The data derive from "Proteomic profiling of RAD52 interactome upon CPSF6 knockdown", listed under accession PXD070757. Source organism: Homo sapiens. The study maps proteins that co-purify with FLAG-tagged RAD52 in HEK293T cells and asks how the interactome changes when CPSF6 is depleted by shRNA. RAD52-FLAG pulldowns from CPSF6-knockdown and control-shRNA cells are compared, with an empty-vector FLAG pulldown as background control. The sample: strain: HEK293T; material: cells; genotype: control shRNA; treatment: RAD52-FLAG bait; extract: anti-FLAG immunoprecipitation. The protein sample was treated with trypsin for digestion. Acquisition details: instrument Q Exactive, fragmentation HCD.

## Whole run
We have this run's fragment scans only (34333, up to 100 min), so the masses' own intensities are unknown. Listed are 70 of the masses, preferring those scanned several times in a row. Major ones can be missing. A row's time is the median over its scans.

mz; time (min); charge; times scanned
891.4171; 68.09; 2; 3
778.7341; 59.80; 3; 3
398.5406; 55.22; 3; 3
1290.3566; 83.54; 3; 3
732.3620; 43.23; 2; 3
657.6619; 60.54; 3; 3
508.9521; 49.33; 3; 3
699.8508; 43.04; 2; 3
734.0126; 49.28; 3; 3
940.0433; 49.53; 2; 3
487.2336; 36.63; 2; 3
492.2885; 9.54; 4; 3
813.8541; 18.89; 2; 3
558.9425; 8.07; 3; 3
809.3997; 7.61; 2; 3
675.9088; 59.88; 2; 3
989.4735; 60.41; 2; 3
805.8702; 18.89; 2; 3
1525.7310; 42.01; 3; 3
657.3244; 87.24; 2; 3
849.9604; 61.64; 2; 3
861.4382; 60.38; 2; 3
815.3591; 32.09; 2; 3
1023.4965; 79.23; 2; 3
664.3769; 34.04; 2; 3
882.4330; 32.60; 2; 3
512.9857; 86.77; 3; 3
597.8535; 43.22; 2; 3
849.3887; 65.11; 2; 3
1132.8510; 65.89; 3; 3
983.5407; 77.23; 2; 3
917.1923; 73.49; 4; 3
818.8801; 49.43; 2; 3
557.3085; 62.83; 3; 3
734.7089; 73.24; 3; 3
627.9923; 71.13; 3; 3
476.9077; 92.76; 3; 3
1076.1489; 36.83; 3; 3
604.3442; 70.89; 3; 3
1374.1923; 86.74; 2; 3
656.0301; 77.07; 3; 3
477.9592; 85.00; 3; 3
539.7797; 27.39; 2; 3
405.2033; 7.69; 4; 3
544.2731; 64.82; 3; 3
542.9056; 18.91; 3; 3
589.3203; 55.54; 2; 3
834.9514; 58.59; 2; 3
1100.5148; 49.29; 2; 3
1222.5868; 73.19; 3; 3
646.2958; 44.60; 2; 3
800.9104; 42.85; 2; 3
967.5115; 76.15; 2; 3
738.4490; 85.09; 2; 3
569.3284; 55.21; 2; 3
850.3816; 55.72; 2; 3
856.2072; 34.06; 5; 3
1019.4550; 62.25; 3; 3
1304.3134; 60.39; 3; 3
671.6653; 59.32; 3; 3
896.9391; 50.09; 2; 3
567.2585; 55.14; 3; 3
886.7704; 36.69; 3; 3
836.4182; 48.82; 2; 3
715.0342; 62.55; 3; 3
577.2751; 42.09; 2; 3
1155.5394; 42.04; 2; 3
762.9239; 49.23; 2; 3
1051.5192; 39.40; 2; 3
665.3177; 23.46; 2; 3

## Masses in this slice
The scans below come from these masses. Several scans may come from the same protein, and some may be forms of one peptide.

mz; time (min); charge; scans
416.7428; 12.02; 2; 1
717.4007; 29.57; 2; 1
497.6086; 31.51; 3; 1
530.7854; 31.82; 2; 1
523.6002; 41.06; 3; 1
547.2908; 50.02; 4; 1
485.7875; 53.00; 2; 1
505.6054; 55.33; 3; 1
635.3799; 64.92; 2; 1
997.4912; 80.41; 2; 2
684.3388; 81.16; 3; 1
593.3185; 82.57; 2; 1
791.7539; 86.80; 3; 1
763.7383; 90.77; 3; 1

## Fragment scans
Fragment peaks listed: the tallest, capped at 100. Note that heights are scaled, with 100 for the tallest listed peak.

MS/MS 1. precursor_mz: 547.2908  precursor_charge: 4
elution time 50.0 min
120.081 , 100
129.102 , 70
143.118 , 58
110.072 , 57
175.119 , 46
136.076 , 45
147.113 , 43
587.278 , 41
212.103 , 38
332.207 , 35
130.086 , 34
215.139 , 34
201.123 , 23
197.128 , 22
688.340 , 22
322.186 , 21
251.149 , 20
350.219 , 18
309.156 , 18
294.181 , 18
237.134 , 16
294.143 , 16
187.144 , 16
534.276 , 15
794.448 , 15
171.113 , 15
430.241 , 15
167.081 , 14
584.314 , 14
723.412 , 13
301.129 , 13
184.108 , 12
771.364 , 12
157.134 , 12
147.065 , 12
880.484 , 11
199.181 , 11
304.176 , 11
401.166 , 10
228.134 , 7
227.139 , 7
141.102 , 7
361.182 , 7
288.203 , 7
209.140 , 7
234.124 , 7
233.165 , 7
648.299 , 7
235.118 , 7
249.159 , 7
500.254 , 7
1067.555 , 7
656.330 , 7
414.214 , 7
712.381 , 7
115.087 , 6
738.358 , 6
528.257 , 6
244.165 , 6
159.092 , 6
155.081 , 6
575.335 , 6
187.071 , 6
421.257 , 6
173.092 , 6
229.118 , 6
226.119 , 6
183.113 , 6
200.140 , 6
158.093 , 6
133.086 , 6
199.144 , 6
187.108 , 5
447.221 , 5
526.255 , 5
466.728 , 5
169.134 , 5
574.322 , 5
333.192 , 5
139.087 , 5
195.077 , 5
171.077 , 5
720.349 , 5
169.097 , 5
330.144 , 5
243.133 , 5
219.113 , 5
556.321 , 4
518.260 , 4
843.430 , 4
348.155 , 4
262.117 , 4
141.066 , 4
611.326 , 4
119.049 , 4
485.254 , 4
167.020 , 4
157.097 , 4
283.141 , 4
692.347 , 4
Candidate: VAIHYINPPNPAKDNFTFK [very high]
Peaks accounted for:
147.11,y1
294.18,y2
656.33,y5
771.36,y6
1067.56,y9
534.28,y9^2
688.34,y12^2
171.11,b2
421.26,b4
584.31,b5
129.10,y1-18
130.09,y1-17
143.12,a2
556.32,a5
283.14,internal NPA
309.16,internal NPP
322.19,internal AIH
414.21,internal IHY
528.26,internal HYIN
110.07,H immonium
120.08,F immonium
136.08,Y immonium

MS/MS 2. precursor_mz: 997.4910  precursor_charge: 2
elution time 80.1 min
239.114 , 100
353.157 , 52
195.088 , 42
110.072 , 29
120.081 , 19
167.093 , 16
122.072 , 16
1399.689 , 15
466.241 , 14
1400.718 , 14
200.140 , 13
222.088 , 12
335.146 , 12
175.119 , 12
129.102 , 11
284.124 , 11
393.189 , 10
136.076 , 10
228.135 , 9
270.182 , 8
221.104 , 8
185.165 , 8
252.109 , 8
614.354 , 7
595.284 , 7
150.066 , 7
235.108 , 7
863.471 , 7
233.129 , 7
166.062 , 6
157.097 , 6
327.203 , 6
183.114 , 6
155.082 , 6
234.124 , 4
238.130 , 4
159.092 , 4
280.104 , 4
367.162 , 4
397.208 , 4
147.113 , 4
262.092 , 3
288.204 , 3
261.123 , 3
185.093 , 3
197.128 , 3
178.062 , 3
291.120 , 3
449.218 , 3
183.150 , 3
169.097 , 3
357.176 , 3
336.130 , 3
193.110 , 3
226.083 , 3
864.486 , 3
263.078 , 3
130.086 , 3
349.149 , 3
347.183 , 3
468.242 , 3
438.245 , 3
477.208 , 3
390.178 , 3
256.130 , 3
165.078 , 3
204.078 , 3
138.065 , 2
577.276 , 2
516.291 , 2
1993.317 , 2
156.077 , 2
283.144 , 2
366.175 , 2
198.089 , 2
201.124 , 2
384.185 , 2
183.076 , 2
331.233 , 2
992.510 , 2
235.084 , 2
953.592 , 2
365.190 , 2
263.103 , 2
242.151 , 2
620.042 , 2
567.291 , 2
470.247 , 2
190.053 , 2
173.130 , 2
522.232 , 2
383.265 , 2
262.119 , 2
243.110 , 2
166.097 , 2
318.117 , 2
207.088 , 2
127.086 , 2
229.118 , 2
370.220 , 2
Candidate: THNLEPYFESFINNLR [very high]
Peaks accounted for:
175.12,y1
288.20,y2
516.29,y4
863.47,y7
992.51,y8
1399.69,y11
239.11,b2
353.16,b3
466.24,b4
595.28,b5
221.10,b2-18
335.15,b3-18
336.13,b3-17
449.22,b4-17
577.28,b5-18
438.25,a4
567.29,a5
200.14,internal NL-28
228.14,internal NL
233.13,internal PY-28
235.11,internal SF
252.11,internal HN
261.12,internal PY
357.18,internal NLE
110.07,H immonium
120.08,F immonium
136.08,Y immonium

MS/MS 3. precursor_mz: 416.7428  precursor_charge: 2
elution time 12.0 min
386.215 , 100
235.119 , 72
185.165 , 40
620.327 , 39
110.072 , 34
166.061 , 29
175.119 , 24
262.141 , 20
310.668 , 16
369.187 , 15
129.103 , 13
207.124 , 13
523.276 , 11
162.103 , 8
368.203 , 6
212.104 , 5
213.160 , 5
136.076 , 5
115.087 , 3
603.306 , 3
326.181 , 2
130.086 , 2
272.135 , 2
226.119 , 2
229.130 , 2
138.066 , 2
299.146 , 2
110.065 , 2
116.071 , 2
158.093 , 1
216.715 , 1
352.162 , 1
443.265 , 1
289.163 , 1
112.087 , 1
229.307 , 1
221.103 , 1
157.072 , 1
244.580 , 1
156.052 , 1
Candidate: VLPHPNR [very high]
Peaks accounted for:
175.12,y1
289.16,y2
386.22,y3
523.28,y4
262.14,y4^2
620.33,y5
310.67,y5^2
213.16,b2
158.09,y1-17
272.14,y2-17
368.20,y3-18
369.19,y3-17
603.31,y5-17
185.17,a2
207.12,internal PH-28
212.10,internal PN
235.12,internal PH
110.07,H immonium
112.09,R-17 immonium

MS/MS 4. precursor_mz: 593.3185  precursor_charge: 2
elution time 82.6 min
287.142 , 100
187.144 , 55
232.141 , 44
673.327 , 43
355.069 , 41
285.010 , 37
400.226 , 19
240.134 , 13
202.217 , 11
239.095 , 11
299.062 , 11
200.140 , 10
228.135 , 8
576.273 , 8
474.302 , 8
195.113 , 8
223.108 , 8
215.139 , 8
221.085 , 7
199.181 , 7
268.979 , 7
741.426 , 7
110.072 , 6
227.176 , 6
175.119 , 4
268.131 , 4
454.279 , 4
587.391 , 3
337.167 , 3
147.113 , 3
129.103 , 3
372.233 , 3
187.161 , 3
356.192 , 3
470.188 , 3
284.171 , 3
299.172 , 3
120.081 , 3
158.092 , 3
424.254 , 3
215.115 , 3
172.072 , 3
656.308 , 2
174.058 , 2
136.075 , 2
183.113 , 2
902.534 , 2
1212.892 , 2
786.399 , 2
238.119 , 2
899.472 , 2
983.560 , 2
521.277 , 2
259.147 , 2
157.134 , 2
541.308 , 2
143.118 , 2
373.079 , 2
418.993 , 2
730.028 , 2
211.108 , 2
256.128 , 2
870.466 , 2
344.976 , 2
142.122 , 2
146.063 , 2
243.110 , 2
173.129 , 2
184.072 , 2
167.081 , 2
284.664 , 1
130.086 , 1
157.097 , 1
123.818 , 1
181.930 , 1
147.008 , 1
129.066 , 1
Candidate: (ac)-MLLLPSAADGR [very high]
Peaks accounted for:
175.12,y1
232.14,y2
576.27,y6
673.33,y7
337.17,y7^2
174.06,b1
287.14,b2
400.23,b3
158.09,y1-17
215.12,y2-17
146.06,a1
259.15,a2
372.23,a3
199.18,internal LL-28
227.18,internal LL
238.12,internal PSA-18
256.13,internal PSA

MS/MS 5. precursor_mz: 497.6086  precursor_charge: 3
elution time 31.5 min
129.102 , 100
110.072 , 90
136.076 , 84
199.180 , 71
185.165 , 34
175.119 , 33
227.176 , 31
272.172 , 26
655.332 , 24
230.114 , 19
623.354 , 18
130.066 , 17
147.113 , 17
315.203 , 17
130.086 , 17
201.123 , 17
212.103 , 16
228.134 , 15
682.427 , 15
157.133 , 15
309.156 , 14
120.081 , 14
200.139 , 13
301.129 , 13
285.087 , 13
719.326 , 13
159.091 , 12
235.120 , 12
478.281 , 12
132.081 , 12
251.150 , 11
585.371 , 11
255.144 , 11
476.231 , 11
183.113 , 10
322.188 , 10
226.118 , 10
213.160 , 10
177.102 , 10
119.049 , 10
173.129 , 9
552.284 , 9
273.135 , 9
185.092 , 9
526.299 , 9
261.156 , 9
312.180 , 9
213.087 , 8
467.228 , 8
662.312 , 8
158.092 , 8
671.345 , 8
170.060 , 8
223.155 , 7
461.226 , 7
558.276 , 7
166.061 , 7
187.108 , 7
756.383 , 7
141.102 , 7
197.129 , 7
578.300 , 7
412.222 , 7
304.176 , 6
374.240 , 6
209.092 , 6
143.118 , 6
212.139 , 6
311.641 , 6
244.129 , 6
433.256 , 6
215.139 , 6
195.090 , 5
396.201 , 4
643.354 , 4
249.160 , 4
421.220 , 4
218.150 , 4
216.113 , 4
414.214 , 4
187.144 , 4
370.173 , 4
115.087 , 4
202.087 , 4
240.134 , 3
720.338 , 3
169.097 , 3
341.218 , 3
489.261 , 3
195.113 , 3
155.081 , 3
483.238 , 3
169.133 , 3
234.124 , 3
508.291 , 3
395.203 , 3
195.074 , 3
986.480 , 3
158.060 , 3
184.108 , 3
Candidate: (cam)-VAIHYINPPNPAK [moderate]
Peaks accounted for:
147.11,y1
218.15,y2
315.20,y3
526.30,y5
623.35,y6
312.18,y6^2
228.13,b2
341.22,b3
478.28,b4
130.09,y1-17
201.12,y2-17
412.22,y4-17
129.10,a1
200.14,a2
309.16,internal NPP
322.19,internal AIH
414.21,internal IHY
110.07,H immonium
136.08,Y immonium

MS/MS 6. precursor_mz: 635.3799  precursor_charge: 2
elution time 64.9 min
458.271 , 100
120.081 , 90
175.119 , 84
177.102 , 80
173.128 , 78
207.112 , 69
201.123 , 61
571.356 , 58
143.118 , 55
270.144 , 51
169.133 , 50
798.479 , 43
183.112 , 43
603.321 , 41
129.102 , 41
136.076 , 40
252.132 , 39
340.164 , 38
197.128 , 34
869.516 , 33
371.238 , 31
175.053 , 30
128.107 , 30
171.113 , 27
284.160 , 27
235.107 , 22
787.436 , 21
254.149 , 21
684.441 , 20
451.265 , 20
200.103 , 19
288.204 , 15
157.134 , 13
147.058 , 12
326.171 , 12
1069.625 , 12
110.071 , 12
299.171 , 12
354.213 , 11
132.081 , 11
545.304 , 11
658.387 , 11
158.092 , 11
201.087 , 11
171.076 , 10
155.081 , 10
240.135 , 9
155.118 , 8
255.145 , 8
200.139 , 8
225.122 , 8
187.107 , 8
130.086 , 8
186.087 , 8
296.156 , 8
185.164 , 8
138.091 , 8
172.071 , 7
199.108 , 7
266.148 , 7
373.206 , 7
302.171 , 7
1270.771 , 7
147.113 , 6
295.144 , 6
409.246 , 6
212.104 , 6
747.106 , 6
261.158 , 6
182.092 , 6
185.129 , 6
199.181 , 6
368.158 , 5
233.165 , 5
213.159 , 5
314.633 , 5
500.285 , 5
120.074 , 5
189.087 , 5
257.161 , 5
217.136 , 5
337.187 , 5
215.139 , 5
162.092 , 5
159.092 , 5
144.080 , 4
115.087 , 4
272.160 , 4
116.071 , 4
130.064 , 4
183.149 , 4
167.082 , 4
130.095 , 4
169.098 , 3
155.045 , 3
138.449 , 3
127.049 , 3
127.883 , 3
Candidate: VTSLANLISPVR [very high]
Peaks accounted for:
175.12,y1
371.24,y3
458.27,y4
571.36,y5
684.44,y6
798.48,y7
869.52,y8
1069.63,y10
201.12,b2
158.09,y1-17
257.16,y2-17
354.21,y3-17
183.11,b2-18
270.14,b3-18
173.13,a2
254.15,internal SLA-18
266.15,internal SPV-18
272.16,internal SLA
284.16,internal SPV
299.17,internal LAN
302.17,internal TSL
373.21,internal TSLA

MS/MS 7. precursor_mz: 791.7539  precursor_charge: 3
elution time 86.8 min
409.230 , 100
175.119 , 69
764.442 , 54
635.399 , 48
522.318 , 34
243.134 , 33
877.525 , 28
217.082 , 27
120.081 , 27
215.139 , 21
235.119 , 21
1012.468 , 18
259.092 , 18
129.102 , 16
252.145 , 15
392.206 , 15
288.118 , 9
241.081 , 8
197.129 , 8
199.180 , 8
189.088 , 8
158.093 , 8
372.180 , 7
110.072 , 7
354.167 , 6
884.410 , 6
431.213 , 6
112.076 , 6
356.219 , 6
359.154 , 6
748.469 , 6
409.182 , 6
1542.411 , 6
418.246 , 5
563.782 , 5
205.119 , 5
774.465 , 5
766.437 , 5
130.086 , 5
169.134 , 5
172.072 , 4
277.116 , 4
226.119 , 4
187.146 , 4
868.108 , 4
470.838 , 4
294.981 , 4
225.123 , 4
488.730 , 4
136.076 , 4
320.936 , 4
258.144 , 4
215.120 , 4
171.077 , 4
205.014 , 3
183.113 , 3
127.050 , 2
Candidate: NVVIESDLYTHQPLELLPHR [high]
Peaks accounted for:
175.12,y1
409.23,y3
205.12,y3^2
522.32,y4
635.40,y5
764.44,y6
877.53,y7
158.09,y1-17
392.21,y3-17
189.09,internal ES-28
215.14,internal IE-28
217.08,internal ES
225.12,internal IE-18
226.12,internal QP
235.12,internal PH
243.13,internal IE
356.22,internal LEL
110.07,H immonium
136.08,Y immonium

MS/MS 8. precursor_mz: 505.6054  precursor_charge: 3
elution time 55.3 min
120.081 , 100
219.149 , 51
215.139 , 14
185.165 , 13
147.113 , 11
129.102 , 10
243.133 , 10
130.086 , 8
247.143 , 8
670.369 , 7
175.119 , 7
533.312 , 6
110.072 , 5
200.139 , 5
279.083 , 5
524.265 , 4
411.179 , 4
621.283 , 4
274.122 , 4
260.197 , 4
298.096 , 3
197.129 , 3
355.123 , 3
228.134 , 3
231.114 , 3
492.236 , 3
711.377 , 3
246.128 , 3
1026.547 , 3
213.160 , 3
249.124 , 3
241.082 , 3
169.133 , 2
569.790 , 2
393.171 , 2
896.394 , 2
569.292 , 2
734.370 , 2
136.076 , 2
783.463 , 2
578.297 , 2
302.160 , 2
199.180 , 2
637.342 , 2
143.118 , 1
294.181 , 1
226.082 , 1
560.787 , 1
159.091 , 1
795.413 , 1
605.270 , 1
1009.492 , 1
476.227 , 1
Candidate: FVIEENLHC(cam)IIK [very high]
Peaks accounted for:
147.11,y1
260.20,y2
533.31,y4
670.37,y5
783.46,y6
1026.55,y8
578.30,y9^2
247.14,b2
129.10,y1-18
130.09,y1-17
569.29,y9-18^2
219.15,a2
185.17,internal VI-28
200.14,internal NL-28
213.16,internal VI
215.14,internal IE-28
228.13,internal NL
243.13,internal IE
246.13,internal C(cam)I-28
274.12,internal C(cam)I
298.10,internal HC(cam)
411.18,internal LHC(cam)
524.27,internal LHC(cam)I
110.07,H immonium
120.08,F immonium
569.79,y9-18^2 isotope

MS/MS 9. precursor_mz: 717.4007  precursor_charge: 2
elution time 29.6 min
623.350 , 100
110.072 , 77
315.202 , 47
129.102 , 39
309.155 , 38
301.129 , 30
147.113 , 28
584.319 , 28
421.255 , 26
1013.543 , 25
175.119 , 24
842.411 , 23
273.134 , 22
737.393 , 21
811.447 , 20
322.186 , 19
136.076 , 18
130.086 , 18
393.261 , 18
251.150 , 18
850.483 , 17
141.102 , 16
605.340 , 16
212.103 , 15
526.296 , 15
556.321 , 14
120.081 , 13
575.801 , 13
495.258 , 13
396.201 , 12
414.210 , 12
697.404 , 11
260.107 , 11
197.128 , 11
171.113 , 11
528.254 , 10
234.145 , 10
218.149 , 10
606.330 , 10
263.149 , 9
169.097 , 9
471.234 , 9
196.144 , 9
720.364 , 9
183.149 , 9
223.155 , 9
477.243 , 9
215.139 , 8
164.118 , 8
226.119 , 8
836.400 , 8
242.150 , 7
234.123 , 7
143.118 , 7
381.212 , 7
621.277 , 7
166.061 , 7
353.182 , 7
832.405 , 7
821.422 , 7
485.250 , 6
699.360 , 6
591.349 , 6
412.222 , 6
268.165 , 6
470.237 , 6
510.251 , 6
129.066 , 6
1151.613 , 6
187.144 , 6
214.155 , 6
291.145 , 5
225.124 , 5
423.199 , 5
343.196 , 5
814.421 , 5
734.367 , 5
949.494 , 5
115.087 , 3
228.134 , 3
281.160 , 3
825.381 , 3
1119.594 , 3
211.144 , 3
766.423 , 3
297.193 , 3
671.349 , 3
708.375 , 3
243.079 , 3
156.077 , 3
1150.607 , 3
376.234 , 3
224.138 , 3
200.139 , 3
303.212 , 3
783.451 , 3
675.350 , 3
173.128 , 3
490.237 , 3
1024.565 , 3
Against scan 1, this peptide measures about 752.35 Da lighter. The peaks in common include scan 1's b2, b4, b5 and y1. Moved by the same mass: scan 1's y9 to 315.20 (y3 here).
Candidate: VAIHYINPPNPAK [very high]
Peaks accounted for:
147.11,y1
218.15,y2
315.20,y3
526.30,y5
623.35,y6
737.39,y7
850.48,y8
1013.54,y9
1150.61,y10
575.80,y10^2
171.11,b2
421.26,b4
584.32,b5
697.40,b6
811.45,b7
1119.59,b10
129.10,y1-18
130.09,y1-17
200.14,y2-18
297.19,y3-18
412.22,y4-17
606.33,y6-17
720.36,y7-17
143.12,a2
393.26,a4
556.32,a5
783.45,a7
141.10,internal PA-28
169.10,internal PA
212.10,internal NP
223.16,internal IH-28
228.13,internal IN
251.15,internal IH
273.13,internal HY-28
301.13,internal HY
309.16,internal NPP
322.19,internal AIH
414.21,internal IHY
423.20,internal NPPN
477.24,internal PPNPA
485.25,internal AIHY
528.25,internal HYIN
110.07,H immonium
136.08,Y immonium

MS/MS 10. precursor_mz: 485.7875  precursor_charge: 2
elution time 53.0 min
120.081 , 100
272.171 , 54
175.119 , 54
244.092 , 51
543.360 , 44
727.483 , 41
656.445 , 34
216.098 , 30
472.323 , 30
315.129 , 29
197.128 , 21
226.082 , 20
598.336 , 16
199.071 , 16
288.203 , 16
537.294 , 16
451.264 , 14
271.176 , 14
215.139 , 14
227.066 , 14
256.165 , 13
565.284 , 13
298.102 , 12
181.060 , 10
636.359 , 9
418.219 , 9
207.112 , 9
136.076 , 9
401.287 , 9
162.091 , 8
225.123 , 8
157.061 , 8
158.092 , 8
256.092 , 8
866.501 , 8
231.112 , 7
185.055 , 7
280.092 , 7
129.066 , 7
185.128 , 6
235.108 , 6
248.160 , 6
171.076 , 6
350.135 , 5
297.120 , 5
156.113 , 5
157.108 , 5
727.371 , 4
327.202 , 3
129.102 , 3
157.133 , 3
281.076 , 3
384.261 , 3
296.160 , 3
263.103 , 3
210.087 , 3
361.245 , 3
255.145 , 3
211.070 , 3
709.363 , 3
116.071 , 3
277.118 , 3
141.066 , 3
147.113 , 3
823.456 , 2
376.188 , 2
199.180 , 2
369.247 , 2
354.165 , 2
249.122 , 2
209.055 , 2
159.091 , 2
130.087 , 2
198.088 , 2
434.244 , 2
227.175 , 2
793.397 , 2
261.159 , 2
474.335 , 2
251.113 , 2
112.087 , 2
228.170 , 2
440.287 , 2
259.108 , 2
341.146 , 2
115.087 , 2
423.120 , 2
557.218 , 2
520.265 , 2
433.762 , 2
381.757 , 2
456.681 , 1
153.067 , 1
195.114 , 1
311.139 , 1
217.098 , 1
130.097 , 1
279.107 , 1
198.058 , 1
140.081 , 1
Candidate: NEALAALLR [very high]
Peaks accounted for:
175.12,y1
288.20,y2
401.29,y3
472.32,y4
543.36,y5
656.45,y6
727.48,y7
244.09,b2
315.13,b3
157.11,y1-18
158.09,y1-17
271.18,y2-17
384.26,y3-17
226.08,b2-18
227.07,b2-17
297.12,b3-18
298.10,b3-17
216.10,a2
157.13,internal AL-28
185.13,internal AL
199.18,internal LL-28
227.18,internal LL
256.17,internal ALA
327.20,internal ALAA
369.25,internal LAAL
112.09,R-17 immonium

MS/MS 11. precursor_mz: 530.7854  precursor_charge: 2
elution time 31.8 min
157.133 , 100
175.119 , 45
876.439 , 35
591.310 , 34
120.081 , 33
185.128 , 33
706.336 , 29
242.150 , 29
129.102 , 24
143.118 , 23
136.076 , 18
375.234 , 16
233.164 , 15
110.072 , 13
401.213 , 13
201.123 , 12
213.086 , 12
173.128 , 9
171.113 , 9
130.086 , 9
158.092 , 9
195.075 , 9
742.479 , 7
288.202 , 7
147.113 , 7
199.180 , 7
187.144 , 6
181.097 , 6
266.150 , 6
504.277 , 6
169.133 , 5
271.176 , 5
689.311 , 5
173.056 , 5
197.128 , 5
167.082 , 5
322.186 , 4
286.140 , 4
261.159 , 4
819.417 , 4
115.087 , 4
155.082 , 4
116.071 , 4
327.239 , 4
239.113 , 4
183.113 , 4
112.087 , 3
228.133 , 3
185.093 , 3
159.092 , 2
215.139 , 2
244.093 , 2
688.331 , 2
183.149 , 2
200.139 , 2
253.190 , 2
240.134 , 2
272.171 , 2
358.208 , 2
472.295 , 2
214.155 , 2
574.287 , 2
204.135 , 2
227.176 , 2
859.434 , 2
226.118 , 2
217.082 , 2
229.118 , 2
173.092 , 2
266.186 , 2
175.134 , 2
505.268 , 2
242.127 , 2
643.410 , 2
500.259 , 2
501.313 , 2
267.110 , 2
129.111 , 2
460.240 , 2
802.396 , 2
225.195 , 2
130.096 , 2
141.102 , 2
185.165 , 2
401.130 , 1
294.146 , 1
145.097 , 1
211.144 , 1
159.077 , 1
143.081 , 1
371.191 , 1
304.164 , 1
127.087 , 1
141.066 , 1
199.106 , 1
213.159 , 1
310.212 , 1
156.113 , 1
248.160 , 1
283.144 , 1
Candidate: ALGLDSESIR [very high]
Peaks accounted for:
175.12,y1
288.20,y2
375.23,y3
504.28,y4
591.31,y5
706.34,y6
819.42,y7
876.44,y8
185.13,b2
242.15,b3
158.09,y1-17
271.18,y2-17
358.21,y3-17
574.29,y5-17
688.33,y6-18
689.31,y6-17
802.40,y7-17
157.13,a2
214.16,a3
143.12,internal LG-28
171.11,internal LG
173.13,internal SI-28
183.11,internal SI-18
201.12,internal SI
217.08,internal SE
229.12,internal LD
286.14,internal GLD
112.09,R-17 immonium

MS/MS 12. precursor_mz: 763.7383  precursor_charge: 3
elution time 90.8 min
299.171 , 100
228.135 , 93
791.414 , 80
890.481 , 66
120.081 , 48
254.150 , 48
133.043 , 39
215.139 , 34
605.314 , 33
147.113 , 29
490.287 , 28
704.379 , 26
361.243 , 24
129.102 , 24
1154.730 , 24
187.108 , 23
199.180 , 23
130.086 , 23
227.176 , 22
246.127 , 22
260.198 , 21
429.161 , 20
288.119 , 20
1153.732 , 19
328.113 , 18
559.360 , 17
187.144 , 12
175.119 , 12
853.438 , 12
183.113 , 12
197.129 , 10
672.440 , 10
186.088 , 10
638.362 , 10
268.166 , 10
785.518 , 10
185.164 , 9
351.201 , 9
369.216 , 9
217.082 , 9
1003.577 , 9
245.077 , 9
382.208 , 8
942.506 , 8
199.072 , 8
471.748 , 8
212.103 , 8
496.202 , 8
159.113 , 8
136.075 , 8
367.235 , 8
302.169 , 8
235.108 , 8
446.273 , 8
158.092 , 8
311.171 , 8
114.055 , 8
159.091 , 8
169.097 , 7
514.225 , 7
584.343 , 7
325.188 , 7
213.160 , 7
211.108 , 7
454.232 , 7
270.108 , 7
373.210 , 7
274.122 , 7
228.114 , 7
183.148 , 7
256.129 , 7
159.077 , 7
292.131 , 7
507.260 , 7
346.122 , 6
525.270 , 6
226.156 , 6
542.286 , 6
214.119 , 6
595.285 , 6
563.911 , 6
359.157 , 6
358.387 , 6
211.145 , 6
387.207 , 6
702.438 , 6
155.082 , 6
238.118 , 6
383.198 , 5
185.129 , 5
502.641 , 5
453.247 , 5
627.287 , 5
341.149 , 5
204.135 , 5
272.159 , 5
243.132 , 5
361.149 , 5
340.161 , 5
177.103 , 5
Candidate: INALTAASEAAC(cam)LIVSVDETIK [very high]
Peaks accounted for:
147.11,y1
260.20,y2
361.24,y3
490.29,y4
605.31,y5
704.38,y6
791.41,y7
890.48,y8
1003.58,y9
853.44,y16^2
228.14,b2
299.17,b3
584.34,b6
129.10,y1-18
130.09,y1-17
387.21,y7-18^2
211.11,b2-17
270.11,internal ASE-18
288.12,internal ASE
328.11,internal DET-18
346.12,internal DET
359.16,internal AASE
133.04,C(cam) immonium
Probable co-eluting peptide: ASITPGTILIILTGR/2 at m/z 763.47, with b2 159.08, y1 175.12, b3 272.16, b4 373.21, y4 446.27, y5 559.36, y6 672.44, y11 1153.73

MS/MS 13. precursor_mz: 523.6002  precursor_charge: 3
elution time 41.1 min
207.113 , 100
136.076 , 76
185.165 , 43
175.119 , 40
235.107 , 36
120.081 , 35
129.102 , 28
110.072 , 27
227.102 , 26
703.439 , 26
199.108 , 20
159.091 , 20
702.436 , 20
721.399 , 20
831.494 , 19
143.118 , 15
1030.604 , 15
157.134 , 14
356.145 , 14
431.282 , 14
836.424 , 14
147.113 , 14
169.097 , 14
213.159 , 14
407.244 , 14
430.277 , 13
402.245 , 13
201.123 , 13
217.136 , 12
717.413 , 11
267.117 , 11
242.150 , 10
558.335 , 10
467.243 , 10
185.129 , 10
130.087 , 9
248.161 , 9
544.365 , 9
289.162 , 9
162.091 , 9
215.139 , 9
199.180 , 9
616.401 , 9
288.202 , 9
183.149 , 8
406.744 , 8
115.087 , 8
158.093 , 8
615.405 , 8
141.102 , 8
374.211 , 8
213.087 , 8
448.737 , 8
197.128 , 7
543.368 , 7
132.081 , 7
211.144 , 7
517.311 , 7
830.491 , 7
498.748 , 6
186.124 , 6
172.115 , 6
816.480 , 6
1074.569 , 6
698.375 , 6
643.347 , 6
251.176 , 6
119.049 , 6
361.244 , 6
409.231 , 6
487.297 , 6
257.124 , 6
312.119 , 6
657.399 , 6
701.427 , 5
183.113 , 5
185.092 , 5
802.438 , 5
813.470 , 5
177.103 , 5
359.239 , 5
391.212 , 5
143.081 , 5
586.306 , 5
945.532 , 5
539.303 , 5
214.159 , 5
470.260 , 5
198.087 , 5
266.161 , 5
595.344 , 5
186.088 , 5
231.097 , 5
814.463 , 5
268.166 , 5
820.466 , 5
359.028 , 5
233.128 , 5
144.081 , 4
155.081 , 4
Candidate: unidentified

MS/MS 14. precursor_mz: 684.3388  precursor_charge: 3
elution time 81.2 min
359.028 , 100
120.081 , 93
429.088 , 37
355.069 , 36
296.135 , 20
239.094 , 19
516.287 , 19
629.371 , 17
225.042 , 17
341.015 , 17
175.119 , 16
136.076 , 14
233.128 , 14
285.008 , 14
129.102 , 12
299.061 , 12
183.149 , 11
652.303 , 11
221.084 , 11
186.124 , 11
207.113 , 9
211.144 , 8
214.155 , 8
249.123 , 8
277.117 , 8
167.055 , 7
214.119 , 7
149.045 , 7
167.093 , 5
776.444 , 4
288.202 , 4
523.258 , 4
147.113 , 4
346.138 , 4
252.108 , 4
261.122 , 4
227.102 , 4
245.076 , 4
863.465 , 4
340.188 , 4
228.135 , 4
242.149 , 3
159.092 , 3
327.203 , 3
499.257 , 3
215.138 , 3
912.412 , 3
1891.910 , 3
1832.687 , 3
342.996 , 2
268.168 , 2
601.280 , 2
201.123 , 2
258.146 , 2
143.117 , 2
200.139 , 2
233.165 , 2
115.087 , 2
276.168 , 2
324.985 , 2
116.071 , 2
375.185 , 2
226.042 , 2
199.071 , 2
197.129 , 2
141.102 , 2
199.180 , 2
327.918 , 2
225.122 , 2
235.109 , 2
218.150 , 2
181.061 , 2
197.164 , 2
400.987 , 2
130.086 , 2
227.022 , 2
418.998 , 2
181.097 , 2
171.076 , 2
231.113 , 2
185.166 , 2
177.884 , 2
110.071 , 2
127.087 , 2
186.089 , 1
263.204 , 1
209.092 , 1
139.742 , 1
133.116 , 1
Candidate: (cam)-THNLEPYFESFINNLR [low]; or TH(cam)NLEPYFESFINNLR [very low]
Peaks accounted for (first sequence):
175.12,y1
288.20,y2
516.29,y4
629.37,y5
776.44,y6
863.47,y7
296.14,b2
523.26,b4
652.30,b5
375.19,b6^2
912.41,b7
499.26,y4-17
340.19,internal LEP
110.07,H immonium
120.08,F immonium
136.08,Y immonium

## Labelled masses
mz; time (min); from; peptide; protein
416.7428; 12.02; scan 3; VLPHPNR; YBX3
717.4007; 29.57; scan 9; VAIHYINPPNPAK; RAE1
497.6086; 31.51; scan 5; (cam)-VAIHYINPPNPAK (uncertain); RAE1, if the peptide is right
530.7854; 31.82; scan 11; ALGLDSESIR; ZC3H7B
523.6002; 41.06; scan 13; unlabelled; -
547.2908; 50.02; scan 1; VAIHYINPPNPAKDNFTFK; RAE1
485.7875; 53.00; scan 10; NEALAALLR; PLS3
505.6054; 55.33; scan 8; FVIEENLHC(cam)IIK; NCBP1
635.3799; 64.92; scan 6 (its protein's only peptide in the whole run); VTSLANLISPVR; NET1 (rests on one peptide)
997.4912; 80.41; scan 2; THNLEPYFESFINNLR; KRT1 (or a close relative), a contaminant
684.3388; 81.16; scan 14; (cam)-THNLEPYFESFINNLR (only a guess); KRT1 (or a close relative), a contaminant, if the peptide is right
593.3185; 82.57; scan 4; (ac)-MLLLPSAADGR; DNAJC2
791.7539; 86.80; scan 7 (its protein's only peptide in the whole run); NVVIESDLYTHQPLELLPHR; VXN (rests on one peptide)
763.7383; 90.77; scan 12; INALTAASEAAC(cam)LIVSVDETIK; CCT7

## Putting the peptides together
- Scans 1 and 9: 2 peptides of mRNA export factor RAE1 (RAE1, P78406). These scans cover residues 240-258 of its 368 residues. Scan 5 may belong here too.